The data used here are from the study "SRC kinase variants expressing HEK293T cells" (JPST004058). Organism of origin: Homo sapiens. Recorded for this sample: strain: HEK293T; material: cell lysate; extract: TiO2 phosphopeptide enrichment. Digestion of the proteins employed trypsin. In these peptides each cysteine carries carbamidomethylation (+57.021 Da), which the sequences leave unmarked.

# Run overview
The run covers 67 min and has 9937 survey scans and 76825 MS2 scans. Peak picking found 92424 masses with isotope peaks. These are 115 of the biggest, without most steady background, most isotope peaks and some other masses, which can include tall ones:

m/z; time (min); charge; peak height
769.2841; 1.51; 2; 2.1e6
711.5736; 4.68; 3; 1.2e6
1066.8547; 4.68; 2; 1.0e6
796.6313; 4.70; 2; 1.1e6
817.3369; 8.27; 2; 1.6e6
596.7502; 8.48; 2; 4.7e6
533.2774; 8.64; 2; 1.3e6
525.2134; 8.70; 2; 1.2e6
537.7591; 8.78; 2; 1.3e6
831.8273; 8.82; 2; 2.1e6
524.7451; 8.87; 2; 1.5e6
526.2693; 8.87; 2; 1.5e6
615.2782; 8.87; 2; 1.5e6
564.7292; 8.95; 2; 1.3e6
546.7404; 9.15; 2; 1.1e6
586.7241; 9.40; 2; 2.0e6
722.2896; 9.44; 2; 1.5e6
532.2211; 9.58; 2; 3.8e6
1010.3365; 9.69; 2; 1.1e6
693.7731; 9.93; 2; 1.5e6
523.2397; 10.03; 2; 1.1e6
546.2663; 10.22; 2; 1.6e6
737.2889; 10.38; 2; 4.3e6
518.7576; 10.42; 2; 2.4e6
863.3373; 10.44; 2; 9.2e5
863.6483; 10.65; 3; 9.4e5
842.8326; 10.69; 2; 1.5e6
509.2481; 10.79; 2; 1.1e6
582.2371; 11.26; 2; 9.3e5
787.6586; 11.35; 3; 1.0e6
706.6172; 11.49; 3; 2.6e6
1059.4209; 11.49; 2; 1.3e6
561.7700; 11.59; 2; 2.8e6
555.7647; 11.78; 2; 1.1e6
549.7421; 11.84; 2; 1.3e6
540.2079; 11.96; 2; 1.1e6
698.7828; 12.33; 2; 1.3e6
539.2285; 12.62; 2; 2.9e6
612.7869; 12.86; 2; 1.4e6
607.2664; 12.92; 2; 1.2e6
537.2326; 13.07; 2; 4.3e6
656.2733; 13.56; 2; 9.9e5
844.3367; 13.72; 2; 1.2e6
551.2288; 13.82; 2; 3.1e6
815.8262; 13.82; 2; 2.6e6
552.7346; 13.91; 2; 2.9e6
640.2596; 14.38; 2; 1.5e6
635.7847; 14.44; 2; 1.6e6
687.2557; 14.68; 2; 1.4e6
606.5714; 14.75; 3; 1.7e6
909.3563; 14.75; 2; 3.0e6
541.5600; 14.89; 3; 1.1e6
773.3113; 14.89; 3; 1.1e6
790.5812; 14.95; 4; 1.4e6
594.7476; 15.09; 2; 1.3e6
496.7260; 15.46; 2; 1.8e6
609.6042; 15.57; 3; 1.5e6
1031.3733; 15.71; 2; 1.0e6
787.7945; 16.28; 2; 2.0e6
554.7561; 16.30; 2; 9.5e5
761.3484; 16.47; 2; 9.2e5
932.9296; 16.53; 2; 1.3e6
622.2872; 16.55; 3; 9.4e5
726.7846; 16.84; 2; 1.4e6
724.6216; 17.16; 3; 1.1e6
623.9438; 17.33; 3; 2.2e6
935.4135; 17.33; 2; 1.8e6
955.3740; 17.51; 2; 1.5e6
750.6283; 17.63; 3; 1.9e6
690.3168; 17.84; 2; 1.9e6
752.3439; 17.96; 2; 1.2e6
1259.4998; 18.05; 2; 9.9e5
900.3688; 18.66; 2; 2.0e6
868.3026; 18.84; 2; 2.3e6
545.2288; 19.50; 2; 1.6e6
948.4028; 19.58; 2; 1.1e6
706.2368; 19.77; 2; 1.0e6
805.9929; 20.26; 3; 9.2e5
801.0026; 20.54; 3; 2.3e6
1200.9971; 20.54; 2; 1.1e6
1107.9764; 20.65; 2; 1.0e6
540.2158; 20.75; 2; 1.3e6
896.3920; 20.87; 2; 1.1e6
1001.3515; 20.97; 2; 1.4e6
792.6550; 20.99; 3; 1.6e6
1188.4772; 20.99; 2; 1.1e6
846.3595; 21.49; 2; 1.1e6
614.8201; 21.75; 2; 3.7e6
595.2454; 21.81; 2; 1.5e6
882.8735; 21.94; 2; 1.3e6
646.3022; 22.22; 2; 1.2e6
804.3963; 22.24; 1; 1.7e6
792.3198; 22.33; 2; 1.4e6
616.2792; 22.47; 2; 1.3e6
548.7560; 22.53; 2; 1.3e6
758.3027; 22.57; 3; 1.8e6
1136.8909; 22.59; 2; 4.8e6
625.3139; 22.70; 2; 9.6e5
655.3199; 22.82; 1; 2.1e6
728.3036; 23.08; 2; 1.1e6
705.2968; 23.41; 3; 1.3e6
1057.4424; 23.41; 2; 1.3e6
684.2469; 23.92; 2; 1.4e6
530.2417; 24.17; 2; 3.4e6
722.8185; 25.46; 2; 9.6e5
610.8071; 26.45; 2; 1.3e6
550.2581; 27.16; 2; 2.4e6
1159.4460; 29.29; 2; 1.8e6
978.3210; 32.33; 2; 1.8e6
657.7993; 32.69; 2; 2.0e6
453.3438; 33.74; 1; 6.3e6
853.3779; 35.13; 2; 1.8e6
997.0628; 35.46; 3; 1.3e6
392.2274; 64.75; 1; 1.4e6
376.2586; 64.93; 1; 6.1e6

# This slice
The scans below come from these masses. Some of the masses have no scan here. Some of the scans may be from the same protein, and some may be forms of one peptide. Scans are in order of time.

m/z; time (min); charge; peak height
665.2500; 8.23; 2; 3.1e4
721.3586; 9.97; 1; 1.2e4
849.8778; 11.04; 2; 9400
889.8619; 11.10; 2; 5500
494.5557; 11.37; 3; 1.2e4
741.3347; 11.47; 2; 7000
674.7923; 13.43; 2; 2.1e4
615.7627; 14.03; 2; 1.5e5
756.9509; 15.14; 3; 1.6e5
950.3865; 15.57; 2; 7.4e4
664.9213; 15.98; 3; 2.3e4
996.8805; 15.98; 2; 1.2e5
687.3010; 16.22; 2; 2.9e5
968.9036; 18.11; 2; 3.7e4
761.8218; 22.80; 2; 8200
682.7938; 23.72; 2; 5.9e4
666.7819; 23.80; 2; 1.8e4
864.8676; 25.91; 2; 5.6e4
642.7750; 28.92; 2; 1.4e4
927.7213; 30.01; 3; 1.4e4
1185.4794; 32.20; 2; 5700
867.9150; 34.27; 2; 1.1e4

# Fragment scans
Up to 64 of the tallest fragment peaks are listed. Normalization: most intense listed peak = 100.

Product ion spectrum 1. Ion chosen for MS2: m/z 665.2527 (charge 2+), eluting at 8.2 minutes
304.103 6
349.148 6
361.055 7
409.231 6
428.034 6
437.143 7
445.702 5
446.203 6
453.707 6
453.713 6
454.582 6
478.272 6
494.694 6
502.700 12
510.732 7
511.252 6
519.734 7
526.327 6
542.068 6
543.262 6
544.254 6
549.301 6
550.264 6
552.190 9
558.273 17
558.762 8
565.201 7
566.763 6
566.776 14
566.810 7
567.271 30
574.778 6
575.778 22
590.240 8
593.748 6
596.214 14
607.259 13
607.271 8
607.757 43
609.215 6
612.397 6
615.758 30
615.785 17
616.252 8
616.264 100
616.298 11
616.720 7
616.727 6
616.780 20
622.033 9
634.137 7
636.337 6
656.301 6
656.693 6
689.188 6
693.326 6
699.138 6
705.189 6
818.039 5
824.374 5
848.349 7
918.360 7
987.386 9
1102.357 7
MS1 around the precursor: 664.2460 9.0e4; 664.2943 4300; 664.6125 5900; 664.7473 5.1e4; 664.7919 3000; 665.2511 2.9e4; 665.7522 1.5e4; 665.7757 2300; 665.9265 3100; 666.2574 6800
Match: LNSS[Phospho]NSAS[Phospho]PHR [low] or LNS[Phospho]SNSAS[Phospho]PHR [very low] or LNSSNS[Phospho]AS[Phospho]PHR [very low]
The fragments leave the site open.
Source protein: E3 SUMO-protein ligase RanBP2 (RANBP2, P49792)
Peak labels under the best match: 616.264: p-H3PO4^2 | 596.214: b5 | 502.700: y9-H3PO4^2 | 1102.357: y9 | 848.349: y7 | 656.301: b7-H3PO4 | 409.231: y3

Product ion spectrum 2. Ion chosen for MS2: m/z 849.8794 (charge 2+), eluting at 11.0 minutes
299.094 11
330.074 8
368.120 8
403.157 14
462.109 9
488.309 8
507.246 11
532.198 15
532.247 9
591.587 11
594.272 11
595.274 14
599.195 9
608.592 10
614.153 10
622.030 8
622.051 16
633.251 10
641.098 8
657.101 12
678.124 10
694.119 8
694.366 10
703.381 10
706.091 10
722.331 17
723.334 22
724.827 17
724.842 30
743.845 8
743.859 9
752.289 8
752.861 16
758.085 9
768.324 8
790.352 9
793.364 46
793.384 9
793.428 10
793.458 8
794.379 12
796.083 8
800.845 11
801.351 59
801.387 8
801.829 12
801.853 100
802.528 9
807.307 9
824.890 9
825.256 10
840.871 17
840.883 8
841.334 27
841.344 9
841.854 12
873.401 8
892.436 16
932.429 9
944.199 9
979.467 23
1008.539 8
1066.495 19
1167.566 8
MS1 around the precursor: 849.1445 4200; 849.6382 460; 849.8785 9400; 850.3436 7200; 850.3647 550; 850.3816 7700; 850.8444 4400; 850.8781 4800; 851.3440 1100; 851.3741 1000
Match: SNNSETSSVAQSGSESK [high]
Source protein: E3 SUMO-protein ligase RanBP2 (RANBP2, P49792) (or a close relative)
Peak labels: 793.364: y8 | 979.467: y10 | 1066.495: y11 | 840.871: p-H2O^2 | 722.331: y7 | 892.436: y9 | 532.198: b5 | 403.157: b4 | 594.272: y6 | 299.094: b3-NH3 | 507.246: y5 | 633.251: b6 | 841.344: p-NH3^2 | 807.307: b8 | 1167.566: y12

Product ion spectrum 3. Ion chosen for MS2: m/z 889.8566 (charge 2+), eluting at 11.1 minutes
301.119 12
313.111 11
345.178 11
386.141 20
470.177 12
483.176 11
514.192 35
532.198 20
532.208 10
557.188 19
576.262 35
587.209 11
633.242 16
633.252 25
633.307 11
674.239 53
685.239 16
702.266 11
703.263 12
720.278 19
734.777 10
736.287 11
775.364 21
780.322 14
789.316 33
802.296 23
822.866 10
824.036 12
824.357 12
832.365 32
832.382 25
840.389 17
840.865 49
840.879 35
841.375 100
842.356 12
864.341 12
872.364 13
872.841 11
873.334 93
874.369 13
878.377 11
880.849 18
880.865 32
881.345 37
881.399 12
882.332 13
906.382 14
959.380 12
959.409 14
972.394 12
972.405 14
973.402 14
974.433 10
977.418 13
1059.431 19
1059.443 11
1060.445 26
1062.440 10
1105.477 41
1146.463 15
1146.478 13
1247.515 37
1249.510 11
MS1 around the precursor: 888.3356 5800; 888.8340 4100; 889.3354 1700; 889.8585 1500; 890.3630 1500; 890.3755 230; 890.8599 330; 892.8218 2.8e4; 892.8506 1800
Against scan 2, this peptide measures about 79.95 Da heavier. The peaks in common include scan 2's b5 and b6. Moved by the same mass: scan 2's y5 to 587.209, y6 to 674.239, y7 to 802.296, y8 to 873.334, y9 to 972.405.
Match: SNNSETSSVAQSGSES[Phospho]K [low] or SNNSETSSVAQSGS[Phospho]ESK [low]
The fragments leave the site open.
Source protein: E3 SUMO-protein ligase RanBP2 (RANBP2, P49792) (or a close relative)
Peak labels under the best match: 873.334: y8 | 674.239: y6 | 840.865: p-H3PO4^2 | 1105.477: b11 | 1247.515: y12 | 881.345: p-NH3^2 | 576.262: y6-H3PO4 | 514.192: b5-H2O | 789.316: y15^2 | 633.252: b6 | 802.296: y7 | 775.364: y8-H3PO4 | 532.198: b5 | 1059.431: y10 | 720.278: b7 | 880.849: p-H2O^2 | 1146.463: y11 | 780.322: y15-H2O^2 | 959.409: b10-H2O | 906.382: b9 | 973.402: y9 M+1 | 972.405: y9 | 977.418: b10 | 587.209: y5 | 345.178: y3-H3PO4 | 702.266: b7-H2O

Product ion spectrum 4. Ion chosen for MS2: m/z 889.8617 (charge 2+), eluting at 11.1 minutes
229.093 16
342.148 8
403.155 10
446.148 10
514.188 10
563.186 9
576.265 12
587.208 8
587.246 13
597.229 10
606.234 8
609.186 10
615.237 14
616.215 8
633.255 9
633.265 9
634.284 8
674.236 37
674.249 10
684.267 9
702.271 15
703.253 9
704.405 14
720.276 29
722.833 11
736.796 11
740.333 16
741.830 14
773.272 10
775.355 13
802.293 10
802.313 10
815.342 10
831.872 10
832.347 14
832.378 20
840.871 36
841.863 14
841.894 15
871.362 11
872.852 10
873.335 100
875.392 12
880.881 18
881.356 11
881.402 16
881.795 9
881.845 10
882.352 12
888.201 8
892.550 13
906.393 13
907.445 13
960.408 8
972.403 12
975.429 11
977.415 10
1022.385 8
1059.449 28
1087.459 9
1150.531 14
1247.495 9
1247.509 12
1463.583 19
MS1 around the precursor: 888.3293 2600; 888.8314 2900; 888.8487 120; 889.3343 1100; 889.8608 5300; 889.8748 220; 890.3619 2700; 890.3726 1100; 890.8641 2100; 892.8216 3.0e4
Against scan 2, the neutral mass is about 79.96 Da heavier. The peaks in common include scan 2's b4 and b6. Shifted by that mass: scan 2's y5 to 587.208, y6 to 674.236, y7 to 802.293, y8 to 873.335, y9 to 972.403.
Match: SNNSETSSVAQSGSES[Phospho]K [fairly high] or SNNSETSSVAQSGS[Phospho]ESK [very low]
The fragments leave the site open.
Source protein: E3 SUMO-protein ligase RanBP2 (RANBP2, P49792) (or a close relative)
Peak labels under the best match: 873.335: y8 | 674.236: y6 | 840.871: p-H3PO4^2 | 720.276: b7 | 1059.449: y10 | 1463.583: y14 | 229.093: internal NN | 740.333: y15-H3PO4^2 | 702.271: b7-H2O | 615.237: b6-H2O | 775.355: y8-H3PO4 | 906.393: b9 | 1247.509: y12 | 576.265: y6-H3PO4 | 972.403: y9 | 881.356: p-NH3^2 | 977.415: b10 | 514.188: b5-H2O | 403.155: b4 | 802.293: y7 | 633.255: b6 | 703.253: b7-NH3 | 1087.459: b11-H2O | 616.215: b6-NH3 | 960.408: b10-NH3 | 587.208: y5

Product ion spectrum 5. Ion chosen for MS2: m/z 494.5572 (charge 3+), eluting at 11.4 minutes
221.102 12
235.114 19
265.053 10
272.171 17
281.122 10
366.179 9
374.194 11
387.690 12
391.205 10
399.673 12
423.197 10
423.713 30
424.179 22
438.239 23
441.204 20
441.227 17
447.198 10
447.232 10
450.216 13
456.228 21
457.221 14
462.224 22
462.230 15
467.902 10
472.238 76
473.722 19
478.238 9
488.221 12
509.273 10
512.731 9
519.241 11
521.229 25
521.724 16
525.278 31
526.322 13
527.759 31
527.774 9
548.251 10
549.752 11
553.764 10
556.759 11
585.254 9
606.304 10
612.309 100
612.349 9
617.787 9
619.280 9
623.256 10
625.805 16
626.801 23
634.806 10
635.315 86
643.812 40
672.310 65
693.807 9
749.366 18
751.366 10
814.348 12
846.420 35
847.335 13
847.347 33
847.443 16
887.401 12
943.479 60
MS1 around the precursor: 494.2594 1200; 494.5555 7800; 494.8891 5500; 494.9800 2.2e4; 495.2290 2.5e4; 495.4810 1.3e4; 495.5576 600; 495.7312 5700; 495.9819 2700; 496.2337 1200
Match: PQSQPPHSSPS[Phospho]PR [fairly high] or PQSQPPHSS[Phospho]PSPR [very low]
The fragments leave the site open.
Source protein: CREB-binding protein (CREBBP, Q92793) (or a close relative)
Peak labels under the best match: 612.309: y6-H3PO4 | 635.315: b6 | 472.238: y9-H3PO4^2 | 943.479: y9-H3PO4 | 643.812: y12-H3PO4^2 | 846.420: y8-H3PO4 | 847.347: y7 | 525.278: y5-H3PO4 | 423.713: y8-H3PO4^2 | 521.229: y9^2 | 438.239: y4-H3PO4 | 424.179: y7^2 | 441.204: b4 | 473.722: b9^2 | 749.366: y7-H3PO4 | 272.171: y2 | 556.759: b11-H3PO4^2 | 623.256: y5 | 423.197: b4-H2O | 585.254: y10^2

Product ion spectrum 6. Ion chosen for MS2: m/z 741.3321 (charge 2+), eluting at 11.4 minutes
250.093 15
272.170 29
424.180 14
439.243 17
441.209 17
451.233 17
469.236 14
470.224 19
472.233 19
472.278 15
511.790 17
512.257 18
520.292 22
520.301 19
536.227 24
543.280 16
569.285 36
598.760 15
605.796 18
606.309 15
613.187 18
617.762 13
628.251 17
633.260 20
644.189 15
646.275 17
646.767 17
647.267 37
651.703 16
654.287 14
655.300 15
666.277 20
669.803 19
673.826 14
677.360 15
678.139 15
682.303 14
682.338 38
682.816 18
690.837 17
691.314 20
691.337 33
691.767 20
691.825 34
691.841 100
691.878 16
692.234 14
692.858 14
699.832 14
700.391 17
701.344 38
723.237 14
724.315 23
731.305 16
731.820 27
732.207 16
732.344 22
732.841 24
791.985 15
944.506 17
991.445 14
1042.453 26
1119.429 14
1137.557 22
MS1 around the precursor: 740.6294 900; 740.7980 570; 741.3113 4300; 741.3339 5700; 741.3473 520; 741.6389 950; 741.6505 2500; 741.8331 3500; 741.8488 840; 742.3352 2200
Match: unidentified

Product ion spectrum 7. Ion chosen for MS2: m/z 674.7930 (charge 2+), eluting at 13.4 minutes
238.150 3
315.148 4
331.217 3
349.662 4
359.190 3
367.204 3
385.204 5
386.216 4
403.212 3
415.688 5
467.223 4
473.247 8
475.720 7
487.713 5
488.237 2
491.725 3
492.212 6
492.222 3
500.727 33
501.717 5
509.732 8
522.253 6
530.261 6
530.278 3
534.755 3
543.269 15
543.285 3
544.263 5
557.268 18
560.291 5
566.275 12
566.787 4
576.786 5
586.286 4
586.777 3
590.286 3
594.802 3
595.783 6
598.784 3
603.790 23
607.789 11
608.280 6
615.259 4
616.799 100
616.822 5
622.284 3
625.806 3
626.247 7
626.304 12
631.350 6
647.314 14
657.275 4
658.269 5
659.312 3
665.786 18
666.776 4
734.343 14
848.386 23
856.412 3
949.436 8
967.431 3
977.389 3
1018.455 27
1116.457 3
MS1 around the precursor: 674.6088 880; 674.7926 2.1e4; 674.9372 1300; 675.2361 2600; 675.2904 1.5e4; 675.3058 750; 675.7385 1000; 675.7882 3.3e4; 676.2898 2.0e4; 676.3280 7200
Match: RGSATSSSNTS[Phospho]LT [fairly high]
Source protein: Fibronectin type III and SPRY domain-containing protein 1 (FSD1, Q9BTV5)
Peak labels: 1018.455: b11-H3PO4 | 848.386: b9 | 665.786: p-H2O^2 | 647.314: b7 | 734.343: b8 | 566.275: b12-H3PO4^2 | 949.436: b10 | 473.247: b5 | 509.732: b11-H3PO4^2 | 415.688: b9-H2O^2 | 315.148: b7-H2O^2 | 615.259: b12^2 | 625.806: p-H3PO4^2 | 977.389: y9 | 403.212: y4-H3PO4

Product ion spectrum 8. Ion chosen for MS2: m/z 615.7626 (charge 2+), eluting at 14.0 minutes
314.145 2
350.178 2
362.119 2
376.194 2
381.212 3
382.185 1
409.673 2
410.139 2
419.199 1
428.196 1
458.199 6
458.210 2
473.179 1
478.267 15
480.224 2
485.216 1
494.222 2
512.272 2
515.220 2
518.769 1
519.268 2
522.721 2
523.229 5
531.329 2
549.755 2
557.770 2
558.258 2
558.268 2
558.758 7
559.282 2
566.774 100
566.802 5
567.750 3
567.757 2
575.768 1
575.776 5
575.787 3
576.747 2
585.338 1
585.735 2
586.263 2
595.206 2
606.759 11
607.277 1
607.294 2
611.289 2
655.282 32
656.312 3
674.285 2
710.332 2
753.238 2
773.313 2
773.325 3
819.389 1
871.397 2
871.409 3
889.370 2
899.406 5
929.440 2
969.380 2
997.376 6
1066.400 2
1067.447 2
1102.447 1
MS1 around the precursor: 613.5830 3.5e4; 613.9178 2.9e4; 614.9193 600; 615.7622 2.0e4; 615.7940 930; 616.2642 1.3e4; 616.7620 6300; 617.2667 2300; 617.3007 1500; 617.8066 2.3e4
Match: ADRDQS[Phospho]PFSK [high]
Source protein: Peptidyl-prolyl cis-trans isomerase G (PPIG, Q13427)
Peak labels: 566.774: p-H3PO4^2 | 655.282: b6-H3PO4 | 478.267: y4 | 606.759: p-H2O^2 | 997.376: b8 | 458.199: b4 | 899.406: b8-H3PO4 | 773.325: y6 | 381.212: y3 | 969.380: a8 | 1066.400: b9-H2O | 515.220: internal DRDQ | 522.721: y8^2 | 586.263: b5

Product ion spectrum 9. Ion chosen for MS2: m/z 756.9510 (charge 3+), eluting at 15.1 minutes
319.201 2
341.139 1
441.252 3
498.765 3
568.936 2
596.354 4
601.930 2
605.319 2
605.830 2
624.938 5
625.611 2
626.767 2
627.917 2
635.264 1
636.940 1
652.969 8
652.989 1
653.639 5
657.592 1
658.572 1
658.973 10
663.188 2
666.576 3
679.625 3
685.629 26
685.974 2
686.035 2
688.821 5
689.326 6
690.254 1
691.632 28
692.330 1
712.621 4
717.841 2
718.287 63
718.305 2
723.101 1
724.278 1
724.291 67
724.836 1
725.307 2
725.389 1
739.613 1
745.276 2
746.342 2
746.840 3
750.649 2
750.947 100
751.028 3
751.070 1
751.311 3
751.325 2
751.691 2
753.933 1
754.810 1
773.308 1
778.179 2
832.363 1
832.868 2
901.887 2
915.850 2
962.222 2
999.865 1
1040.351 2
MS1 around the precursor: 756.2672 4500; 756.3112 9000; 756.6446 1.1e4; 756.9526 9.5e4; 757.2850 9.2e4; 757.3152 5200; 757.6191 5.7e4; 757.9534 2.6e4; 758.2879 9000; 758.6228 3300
Match: EAAS[Phospho]S[Phospho]GDDS[Phospho]GRDREPPVQR [medium]
Source protein: HIRA-interacting protein 3 (HIRIP3, Q9BW71), if the peptide is right
Peak labels: 750.947: p-H2O^3 | 724.291: p-H3PO4^3 | 689.326: y11^2 M+1 | 688.821: y11^2 | 596.354: y5 | 441.252: y7^2 | 746.840: y12^2 M+1 | 498.765: y8^2 | 666.576: y16^3 | 605.319: y10^2 | 832.868: y14^2 M+1 | 962.222: b9-H3PO4 | 746.342: y12^2 | 915.850: y15^2 | 778.179: b7 | 341.139: b4-H3PO4 | 832.363: y14^2 | 725.389: y6 | 690.254: y17^3

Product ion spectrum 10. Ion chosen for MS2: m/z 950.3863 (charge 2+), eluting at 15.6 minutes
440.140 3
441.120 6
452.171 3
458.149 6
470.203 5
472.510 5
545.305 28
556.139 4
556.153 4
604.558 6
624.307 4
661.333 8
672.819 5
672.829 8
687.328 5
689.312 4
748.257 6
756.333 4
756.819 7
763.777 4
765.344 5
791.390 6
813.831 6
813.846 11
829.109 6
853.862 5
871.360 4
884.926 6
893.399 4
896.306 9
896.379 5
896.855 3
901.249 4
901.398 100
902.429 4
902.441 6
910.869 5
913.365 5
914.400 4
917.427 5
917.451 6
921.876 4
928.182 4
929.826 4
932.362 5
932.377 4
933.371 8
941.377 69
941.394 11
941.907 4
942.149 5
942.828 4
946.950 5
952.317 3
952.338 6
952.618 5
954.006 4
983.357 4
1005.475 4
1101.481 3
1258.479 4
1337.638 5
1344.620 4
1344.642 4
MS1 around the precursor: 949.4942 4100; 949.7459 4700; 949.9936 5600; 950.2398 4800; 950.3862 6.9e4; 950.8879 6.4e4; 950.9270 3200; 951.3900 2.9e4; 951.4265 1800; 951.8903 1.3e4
Match: GTDDS[Phospho]PKDSQEDLQER [high]
Source protein: Transcription elongation factor A protein-like 3 (TCEAL3, Q969E4) (or a close relative)
Peak labels: 901.398: p-H3PO4^2 | 941.377: p-H2O^2 | 545.305: y4 | 896.306: b8 | 458.149: b5-H3PO4 | 813.831: y13^2 | 913.365: y15-NH3^2 | 672.819: y11^2 | 917.427: y7 | 556.139: b5 | 756.333: y12^2 | 624.307: y10^2 | 921.876: y15^2 | 1344.642: y11 | 871.360: y14^2 | 1101.481: y9-H2O | 440.140: b8-NH3^2

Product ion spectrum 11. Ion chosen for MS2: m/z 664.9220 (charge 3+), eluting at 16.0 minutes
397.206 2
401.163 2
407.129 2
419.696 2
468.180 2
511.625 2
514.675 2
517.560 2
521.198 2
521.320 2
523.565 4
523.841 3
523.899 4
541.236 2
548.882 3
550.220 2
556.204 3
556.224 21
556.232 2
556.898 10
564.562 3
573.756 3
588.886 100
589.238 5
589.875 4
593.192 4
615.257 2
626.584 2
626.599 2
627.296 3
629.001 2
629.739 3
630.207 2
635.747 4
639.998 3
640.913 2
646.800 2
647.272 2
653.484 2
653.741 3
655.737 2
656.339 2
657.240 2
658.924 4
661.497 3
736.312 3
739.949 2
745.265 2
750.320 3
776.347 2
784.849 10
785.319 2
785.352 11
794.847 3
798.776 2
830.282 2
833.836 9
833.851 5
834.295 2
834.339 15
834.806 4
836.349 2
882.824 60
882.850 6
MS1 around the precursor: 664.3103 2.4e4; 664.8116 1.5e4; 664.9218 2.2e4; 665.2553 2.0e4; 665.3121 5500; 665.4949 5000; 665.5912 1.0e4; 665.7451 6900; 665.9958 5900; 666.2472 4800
Match: DLPAQRGEES[Phospho]S[Phospho]EEEEK [fairly high]
Source protein: HIRA-interacting protein 3 (HIRIP3, Q9BW71)
Peak labels: 588.886: y14^3 | 882.824: y14^2 | 834.339: y14-H3PO4^2 M+1 | 833.836: y14-H3PO4^2 | 658.924: p-H2O^3 | 834.295: y13^2 | 407.129: y6-NH3^2 | 830.282: y6 | 798.776: y12^2 | 397.206: b4 | 514.675: y8-H3PO4^2

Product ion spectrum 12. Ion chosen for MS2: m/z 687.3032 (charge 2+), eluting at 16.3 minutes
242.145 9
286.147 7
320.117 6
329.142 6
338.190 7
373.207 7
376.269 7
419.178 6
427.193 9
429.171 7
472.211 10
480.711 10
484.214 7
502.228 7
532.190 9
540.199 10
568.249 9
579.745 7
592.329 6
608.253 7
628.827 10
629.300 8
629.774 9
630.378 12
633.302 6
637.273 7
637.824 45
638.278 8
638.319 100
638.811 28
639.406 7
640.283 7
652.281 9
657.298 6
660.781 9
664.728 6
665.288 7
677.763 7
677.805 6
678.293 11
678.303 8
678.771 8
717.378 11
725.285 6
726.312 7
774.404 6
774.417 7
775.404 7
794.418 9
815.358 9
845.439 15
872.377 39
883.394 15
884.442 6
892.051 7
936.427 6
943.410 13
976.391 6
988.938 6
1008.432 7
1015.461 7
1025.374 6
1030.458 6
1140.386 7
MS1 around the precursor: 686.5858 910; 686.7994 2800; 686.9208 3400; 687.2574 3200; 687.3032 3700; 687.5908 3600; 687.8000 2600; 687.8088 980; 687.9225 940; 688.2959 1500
Match: GSGTGAAGAS[Phospho]DTTIK [very low] or GSGTGAAGASDTT[Phospho]IK [very low] or GSGTGAAGASDT[Phospho]TIK [very low]
The fragments leave the site open.
Source protein: E3 SUMO-protein ligase RanBP2 (RANBP2, P49792) (or a close relative), if the peptide is right
Peak labels under the best match: 638.319: p-H3PO4^2 | 872.377: y8 | 845.439: y9-H3PO4 | 943.410: y9 | 717.378: y7-H3PO4 | 678.293: p-H2O^2 | 472.211: y9^2 | 815.358: y7 | 484.214: b7-H2O | 726.312: y6-H2O | 502.228: b7 | 774.404: y8-H3PO4

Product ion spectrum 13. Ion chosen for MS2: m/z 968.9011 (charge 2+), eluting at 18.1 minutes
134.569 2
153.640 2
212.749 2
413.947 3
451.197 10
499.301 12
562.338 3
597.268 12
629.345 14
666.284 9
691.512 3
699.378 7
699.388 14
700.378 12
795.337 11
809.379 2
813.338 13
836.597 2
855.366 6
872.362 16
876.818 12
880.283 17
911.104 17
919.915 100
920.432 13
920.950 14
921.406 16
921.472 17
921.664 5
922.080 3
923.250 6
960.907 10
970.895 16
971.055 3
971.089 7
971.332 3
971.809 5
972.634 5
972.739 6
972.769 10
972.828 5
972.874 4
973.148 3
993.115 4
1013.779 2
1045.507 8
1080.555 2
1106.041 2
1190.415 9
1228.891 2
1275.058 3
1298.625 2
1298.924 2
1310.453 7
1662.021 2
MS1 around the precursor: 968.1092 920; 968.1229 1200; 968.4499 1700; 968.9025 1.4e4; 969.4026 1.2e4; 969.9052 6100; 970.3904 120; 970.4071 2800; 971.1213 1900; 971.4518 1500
Match: [Gln->pyro-Glu]-QAREESEES[Phospho]EAEPVQR [low] or [Gln->pyro-Glu]-QAREES[Phospho]EESEAEPVQR [low]
The fragments leave the site open.
Source protein: HIRA-interacting protein 3 (HIRIP3, Q9BW71)
Peak labels under the best match: 919.915: p-H3PO4^2 | 813.338: b7 | 499.301: y4 | 597.268: b5 | 795.337: b7-H2O | 451.197: b4-NH3 | 666.284: b6-H2O | 699.378: y6

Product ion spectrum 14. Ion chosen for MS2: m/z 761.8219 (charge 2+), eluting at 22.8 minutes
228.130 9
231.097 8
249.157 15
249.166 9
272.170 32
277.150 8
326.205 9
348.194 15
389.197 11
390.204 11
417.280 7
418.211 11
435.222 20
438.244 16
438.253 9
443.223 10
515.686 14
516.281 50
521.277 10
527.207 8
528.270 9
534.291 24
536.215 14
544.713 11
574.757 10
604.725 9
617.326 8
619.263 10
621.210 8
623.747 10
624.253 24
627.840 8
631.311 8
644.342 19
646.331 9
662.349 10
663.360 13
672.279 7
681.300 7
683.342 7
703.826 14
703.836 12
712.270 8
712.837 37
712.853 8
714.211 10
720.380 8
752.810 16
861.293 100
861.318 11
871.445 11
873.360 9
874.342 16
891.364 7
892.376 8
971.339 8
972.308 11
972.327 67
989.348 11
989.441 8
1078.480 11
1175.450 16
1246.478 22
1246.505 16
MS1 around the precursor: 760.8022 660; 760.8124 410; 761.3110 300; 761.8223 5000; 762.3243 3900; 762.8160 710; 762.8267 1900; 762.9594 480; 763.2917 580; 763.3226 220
Match: YIASVQGST[Phospho]PS[Phospho]PR [fairly high] or YIASVQGS[Phospho]TPS[Phospho]PR [very low]
The fragments leave the site open.
Source protein: E3 SUMO-protein ligase RanBP2 (RANBP2, P49792)
Peak labels under the best match: 861.293: y7 | 972.327: y8-NH3 | 516.281: b5-H2O | 712.837: p-H3PO4^2 | 272.170: y2 | 534.291: b5 | 1246.478: y11 | 435.222: b4 | 644.342: b6-H2O | 1175.450: y10 | 438.244: y4-H3PO4 | 752.810: p-H2O^2 | 348.194: b3 | 249.157: a2 | 536.215: y4 | 544.713: y9^2 | 989.348: y8 | 574.757: y11-H3PO4^2 | 619.263: y5-H3PO4 | 623.747: y11^2 | 662.349: b6 | 277.150: b2 | 892.376: y8-H3PO4 M+1 | 971.339: y8-H2O | 891.364: y8-H3PO4

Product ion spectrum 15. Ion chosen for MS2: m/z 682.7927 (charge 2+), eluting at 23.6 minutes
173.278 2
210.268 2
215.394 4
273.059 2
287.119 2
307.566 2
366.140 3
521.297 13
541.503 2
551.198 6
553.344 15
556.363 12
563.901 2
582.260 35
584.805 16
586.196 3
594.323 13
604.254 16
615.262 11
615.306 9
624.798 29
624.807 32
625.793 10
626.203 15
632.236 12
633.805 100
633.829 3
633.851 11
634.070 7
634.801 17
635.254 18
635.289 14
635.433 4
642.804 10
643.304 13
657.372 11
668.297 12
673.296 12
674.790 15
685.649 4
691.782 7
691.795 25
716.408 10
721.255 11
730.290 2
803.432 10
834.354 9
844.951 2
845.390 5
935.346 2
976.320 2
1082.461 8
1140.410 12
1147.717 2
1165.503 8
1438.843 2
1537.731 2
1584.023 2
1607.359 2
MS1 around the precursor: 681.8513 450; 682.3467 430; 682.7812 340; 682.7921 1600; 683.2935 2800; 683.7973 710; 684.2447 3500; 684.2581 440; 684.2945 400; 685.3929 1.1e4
Match: no confident match

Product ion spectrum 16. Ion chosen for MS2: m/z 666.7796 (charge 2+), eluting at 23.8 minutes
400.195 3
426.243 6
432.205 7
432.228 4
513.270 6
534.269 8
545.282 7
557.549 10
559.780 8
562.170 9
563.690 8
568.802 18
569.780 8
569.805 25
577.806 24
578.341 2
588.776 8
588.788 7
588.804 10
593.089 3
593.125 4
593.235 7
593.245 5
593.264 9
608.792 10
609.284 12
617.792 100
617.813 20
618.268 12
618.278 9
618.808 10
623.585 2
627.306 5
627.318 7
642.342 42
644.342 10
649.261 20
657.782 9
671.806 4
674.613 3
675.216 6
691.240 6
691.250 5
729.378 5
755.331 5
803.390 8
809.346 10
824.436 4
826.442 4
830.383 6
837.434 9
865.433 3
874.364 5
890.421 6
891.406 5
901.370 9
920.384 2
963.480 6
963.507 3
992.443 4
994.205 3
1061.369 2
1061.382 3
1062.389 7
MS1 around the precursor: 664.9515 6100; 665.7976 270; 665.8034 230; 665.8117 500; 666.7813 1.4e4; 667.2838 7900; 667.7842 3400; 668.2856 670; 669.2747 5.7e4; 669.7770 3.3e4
Match: S[Phospho]RSLS[Phospho]PICPR [medium] or SRS[Phospho]LS[Phospho]PICPR [very low]
The fragments leave the site open.
Source protein: Mitochondria-eating protein (SPATA18, Q8TC71)
Peak labels under the best match: 617.792: p-H3PO4^2 | 642.342: y5 | 809.346: y6 | 657.782: p-H2O^2 | 901.370: b7 | 803.390: b7-H3PO4 | 432.205: y3 | 545.282: y4 | 426.243: b4-H3PO4 | 593.245: b5-H3PO4 | 992.443: y8-NH3 | 824.436: y7-H3PO4 | 1061.382: b8

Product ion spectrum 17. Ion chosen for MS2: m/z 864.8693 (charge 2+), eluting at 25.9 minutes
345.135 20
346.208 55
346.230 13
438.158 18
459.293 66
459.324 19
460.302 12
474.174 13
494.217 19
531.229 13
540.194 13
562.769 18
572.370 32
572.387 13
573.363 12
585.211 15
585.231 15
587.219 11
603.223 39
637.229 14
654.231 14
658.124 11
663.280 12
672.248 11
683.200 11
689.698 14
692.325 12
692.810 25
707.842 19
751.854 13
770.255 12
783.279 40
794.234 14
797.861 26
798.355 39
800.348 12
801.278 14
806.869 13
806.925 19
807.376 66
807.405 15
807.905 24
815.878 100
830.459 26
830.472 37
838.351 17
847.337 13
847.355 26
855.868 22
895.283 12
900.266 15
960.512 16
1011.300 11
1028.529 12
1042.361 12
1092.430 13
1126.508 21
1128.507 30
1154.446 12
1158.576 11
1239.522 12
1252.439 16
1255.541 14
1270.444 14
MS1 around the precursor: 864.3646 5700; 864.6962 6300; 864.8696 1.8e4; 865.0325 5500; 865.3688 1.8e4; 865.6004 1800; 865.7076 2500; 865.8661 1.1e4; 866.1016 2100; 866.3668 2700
Match: ESEQES[Phospho]EEEILAQK [high]
Source protein: HIRA-interacting protein 3 (HIRIP3, Q9BW71)
Peak labels: 815.878: p-H3PO4^2 | 459.293: y4 | 346.208: y3 | 603.223: b5 | 572.370: y5 | 830.459: y7 | 855.868: p-H2O^2 | 1126.508: y9 | 707.842: y12-H3PO4^2 | 1252.439: b10-H2O | 585.211: b5-H2O | 1270.444: b10 | 1255.541: y10 | 801.278: b7-H3PO4 | 474.174: b4 | 1028.529: y9-H3PO4 | 800.348: y13^2 | 1011.300: b8-NH3 | 672.248: b6-H3PO4

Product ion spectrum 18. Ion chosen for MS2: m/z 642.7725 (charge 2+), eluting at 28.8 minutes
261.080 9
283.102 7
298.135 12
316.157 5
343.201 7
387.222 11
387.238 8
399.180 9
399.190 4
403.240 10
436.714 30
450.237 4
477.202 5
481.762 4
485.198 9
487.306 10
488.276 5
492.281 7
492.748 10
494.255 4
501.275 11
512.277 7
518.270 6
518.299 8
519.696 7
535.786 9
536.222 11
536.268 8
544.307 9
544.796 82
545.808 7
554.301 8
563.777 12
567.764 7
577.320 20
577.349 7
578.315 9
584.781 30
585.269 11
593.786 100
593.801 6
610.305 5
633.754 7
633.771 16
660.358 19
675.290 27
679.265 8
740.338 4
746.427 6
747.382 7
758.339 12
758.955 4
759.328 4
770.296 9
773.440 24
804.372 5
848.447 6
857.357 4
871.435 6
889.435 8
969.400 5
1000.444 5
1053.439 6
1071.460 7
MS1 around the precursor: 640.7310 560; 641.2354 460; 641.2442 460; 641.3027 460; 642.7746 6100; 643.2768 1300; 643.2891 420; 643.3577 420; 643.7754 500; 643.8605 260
Match: DSLIT[Phospho]PHVS[Phospho]R [fairly high]
Source protein: E3 SUMO-protein ligase RanBP2 (RANBP2, P49792) (or a close relative)
Peak labels: 593.786: p-H3PO4^2 | 675.290: y5 | 577.320: y5-H3PO4 | 633.771: p-H2O^2 | 758.339: y6-H3PO4 | 298.135: b3-H2O | 585.269: y9^2 | 492.748: y8-H3PO4^2 | 485.198: y7^2 | 536.268: y9-H3PO4^2 | 512.277: b5-H3PO4 | 871.435: y7-H3PO4 | 969.400: y7

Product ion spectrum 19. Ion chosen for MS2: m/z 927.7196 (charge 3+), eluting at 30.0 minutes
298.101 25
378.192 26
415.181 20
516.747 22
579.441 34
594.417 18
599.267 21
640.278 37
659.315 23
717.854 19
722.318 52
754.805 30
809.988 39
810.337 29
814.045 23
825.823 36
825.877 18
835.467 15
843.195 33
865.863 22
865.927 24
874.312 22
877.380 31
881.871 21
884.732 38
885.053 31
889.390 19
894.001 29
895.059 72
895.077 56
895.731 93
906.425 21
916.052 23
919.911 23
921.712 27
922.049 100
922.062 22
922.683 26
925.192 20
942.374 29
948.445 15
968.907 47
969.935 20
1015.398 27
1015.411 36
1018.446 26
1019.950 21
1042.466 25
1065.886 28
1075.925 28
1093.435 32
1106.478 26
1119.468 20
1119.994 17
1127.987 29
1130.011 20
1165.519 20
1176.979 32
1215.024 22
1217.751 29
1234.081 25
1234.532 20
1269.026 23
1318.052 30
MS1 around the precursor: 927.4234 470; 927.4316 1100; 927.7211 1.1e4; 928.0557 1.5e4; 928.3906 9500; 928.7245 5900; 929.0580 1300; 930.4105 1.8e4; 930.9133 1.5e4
Match: EDALDDSVSSSS[Phospho]VHAS[Phospho]PLASS[Phospho]PVRK [very low] or EDALDDSVSSSSVHAS[Phospho]PLAS[Phospho]S[Phospho]PVRK [very low] or EDALDDSVSSSS[Phospho]VHAS[Phospho]PLAS[Phospho]SPVRK [very low] or EDALDDSVSSS[Phospho]SVHAS[Phospho]PLASS[Phospho]PVRK [very low]
The fragments leave the site open.
Source protein: E3 SUMO-protein ligase RanBP2 (RANBP2, P49792) (or a close relative), if the peptide is right
Peak labels under the best match: 922.049: p-NH3^3 | 895.059: p-H3PO4^3 | 968.907: y17^2 | 1176.979: y21^2 | 1318.052: y24-NH3^2 | 1127.987: y21-H3PO4^2 | 921.712: p-H2O^3 | 1018.446: y18^2 | 298.101: b3-H2O | 919.911: y17-H3PO4^2 | 1269.026: y23^2 | 874.312: b16^2 | 881.871: y15^2 | 1119.468: y20^2 | 415.181: internal DALD

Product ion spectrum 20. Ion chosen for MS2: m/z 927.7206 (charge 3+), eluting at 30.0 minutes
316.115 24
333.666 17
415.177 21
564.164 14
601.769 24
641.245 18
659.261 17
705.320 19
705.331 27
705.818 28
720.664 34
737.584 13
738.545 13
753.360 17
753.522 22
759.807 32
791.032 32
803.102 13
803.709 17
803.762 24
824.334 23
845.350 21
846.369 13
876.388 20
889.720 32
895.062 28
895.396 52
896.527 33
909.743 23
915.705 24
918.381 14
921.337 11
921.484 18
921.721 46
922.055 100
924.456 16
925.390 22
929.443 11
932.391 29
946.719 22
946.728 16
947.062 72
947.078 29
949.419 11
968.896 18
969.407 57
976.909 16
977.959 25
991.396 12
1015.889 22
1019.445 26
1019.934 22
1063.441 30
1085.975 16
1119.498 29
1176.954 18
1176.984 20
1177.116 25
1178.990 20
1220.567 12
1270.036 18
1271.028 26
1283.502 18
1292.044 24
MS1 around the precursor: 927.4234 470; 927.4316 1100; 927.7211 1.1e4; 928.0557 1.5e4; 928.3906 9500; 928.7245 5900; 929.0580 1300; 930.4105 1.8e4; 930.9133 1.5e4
Match: unknown

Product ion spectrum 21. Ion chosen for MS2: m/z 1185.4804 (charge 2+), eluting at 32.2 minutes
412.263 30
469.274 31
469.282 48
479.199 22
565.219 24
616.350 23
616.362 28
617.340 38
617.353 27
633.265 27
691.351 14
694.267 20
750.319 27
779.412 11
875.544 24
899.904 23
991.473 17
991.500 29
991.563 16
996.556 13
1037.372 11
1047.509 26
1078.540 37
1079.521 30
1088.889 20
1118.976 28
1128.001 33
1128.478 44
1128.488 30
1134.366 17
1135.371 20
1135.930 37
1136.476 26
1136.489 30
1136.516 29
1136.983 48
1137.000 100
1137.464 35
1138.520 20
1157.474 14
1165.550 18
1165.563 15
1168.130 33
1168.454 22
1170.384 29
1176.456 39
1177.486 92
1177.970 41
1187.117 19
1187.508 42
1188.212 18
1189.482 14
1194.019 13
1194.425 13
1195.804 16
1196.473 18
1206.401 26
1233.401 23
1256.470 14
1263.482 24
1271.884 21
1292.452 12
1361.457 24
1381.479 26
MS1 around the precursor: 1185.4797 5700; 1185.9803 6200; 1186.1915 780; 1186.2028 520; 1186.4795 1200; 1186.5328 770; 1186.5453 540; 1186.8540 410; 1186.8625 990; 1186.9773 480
Match: FNSESESGS[Phospho]EASSPDYFGPPAK [low] or FNSESES[Phospho]GSEASSPDYFGPPAK [very low]
The fragments leave the site open.
Source protein: HIRA-interacting protein 3 (HIRIP3, Q9BW71), if the peptide is right
Peak labels under the best match: 1136.983: p-H3PO4^2 M+1 | 1176.456: p-H2O^2 | 1078.540: y10 | 469.274: y5 | 412.263: y4 | 1136.489: p-H3PO4^2 | 991.500: y9 | 565.219: b5 | 1361.457: b13-H2O | 616.350: y6 | 694.267: b6 | 1135.371: b10 M+1 | 1165.550: y11 | 1134.366: b10 | 1292.452: b12 | 779.412: y7

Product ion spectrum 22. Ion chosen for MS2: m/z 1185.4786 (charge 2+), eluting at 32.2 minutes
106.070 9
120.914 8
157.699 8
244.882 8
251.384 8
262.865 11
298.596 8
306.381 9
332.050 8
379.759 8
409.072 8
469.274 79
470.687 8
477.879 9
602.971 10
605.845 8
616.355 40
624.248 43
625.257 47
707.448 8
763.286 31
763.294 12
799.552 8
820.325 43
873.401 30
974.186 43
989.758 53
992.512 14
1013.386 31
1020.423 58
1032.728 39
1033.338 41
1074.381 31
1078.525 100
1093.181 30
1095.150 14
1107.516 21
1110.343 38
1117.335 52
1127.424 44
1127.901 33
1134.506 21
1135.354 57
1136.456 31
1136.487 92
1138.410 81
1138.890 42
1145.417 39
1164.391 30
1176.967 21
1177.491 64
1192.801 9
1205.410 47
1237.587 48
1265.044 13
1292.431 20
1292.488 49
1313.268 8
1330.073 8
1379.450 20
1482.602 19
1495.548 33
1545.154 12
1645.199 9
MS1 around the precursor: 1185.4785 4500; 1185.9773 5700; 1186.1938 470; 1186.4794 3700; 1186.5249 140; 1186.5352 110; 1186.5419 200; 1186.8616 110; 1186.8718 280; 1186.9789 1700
Match: FNSESESGSEAS[Phospho]SPDYFGPPAK [very low] or FNSESESGS[Phospho]EASSPDYFGPPAK [very low] or FNSESES[Phospho]GSEASSPDYFGPPAK [very low]
The fragments leave the site open.
Source protein: HIRA-interacting protein 3 (HIRIP3, Q9BW71), if the peptide is right
Peak labels under the best match: 1078.525: y10 | 1136.487: p-H3PO4^2 | 469.274: y5 | 820.325: b8-H2O | 616.355: y6 | 763.286: b7-H2O | 1176.967: p-NH3^2 | 1379.450: b13 | 1292.431: b12

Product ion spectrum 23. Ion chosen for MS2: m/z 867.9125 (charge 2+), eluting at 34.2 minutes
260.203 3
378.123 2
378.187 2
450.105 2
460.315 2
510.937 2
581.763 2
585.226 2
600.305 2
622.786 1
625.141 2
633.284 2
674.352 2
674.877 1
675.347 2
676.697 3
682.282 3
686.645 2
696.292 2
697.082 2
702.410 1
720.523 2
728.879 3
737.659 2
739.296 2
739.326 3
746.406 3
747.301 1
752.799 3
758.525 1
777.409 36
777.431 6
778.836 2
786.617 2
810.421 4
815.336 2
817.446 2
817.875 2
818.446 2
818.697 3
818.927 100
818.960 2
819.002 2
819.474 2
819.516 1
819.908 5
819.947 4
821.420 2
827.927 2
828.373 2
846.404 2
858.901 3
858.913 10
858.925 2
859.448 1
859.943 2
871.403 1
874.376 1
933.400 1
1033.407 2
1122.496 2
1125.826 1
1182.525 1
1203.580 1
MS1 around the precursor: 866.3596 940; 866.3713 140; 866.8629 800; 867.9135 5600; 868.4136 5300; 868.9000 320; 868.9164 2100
Match: T[Phospho]PPRWAEDQNSLLK [fairly high]
Source protein: E3 SUMO-protein ligase RanBP2 (RANBP2, P49792) (or a close relative)
Peak labels: 818.927: p-H3PO4^2 | 777.409: y13^2 | 858.913: p-H2O^2 | 728.879: y12^2 | 460.315: y4 | 817.446: y7 | 1033.407: b8 | 1203.580: y10 | 702.410: y6

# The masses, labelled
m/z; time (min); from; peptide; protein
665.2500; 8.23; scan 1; LNSS[Phospho]NSAS[Phospho]PHR (site uncertain); RANBP2
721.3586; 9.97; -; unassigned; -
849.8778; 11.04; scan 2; SNNSETSSVAQSGSESK; RANBP2 (or a close relative)
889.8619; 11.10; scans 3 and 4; SNNSETSSVAQSGSES[Phospho]K (site uncertain); RANBP2 (or a close relative)
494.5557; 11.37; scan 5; PQSQPPHSSPS[Phospho]PR (site uncertain); CREBBP (or a close relative)
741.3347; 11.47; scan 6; unassigned; -
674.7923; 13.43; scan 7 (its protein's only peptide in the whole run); RGSATSSSNTS[Phospho]LT; FSD1 (rests on one peptide)
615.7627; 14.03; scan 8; ADRDQS[Phospho]PFSK; PPIG
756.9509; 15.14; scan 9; EAAS[Phospho]S[Phospho]GDDS[Phospho]GRDREPPVQR (uncertain); HIRIP3, if the peptide is right
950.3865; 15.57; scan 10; GTDDS[Phospho]PKDSQEDLQER; TCEAL3 (or a close relative)
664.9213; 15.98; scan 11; DLPAQRGEES[Phospho]S[Phospho]EEEEK; HIRIP3
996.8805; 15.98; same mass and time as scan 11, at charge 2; DLPAQRGEES[Phospho]S[Phospho]EEEEK; HIRIP3
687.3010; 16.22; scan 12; GSGTGAAGAS[Phospho]DTTIK (only a guess); RANBP2 (or a close relative), if the peptide is right
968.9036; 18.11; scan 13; [Gln->pyro-Glu]-QAREESEES[Phospho]EAEPVQR (site uncertain); HIRIP3
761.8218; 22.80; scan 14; YIASVQGST[Phospho]PS[Phospho]PR (site uncertain); RANBP2
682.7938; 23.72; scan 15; unassigned; -
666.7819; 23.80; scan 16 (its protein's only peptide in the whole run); S[Phospho]RSLS[Phospho]PICPR (site uncertain); SPATA18 (rests on one peptide)
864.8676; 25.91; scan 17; ESEQES[Phospho]EEEILAQK; HIRIP3
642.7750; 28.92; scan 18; DSLIT[Phospho]PHVS[Phospho]R; RANBP2 (or a close relative)
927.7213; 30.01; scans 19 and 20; EDALDDSVSSSS[Phospho]VHAS[Phospho]PLASS[Phospho]PVRK (only a guess); RANBP2 (or a close relative), if the peptide is right
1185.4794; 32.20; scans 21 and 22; FNSESESGS[Phospho]EASSPDYFGPPAK (only a guess); HIRIP3, if the peptide is right
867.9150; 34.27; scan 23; T[Phospho]PPRWAEDQNSLLK; RANBP2 (or a close relative)

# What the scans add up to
- Scans 1, 2, 3, 4, 14, 18 and 23: 5 peptides of E3 SUMO-protein ligase RanBP2 (RANBP2, P49792). These scans cover residues 11-23, 799-812, 830-840, 2446-2455 and 2555-2571 of its 3224 residues. 3 of the peptides could also come from a close relative. Scans 12 and 19 may belong here too.
- Scans 11, 13 and 17: 3 peptides of HIRA-interacting protein 3 (HIRIP3, Q9BW71). These scans cover residues 150-165, 191-206 and 222-235 of its 556 residues. Scans 9, 21 and 22 may belong here too.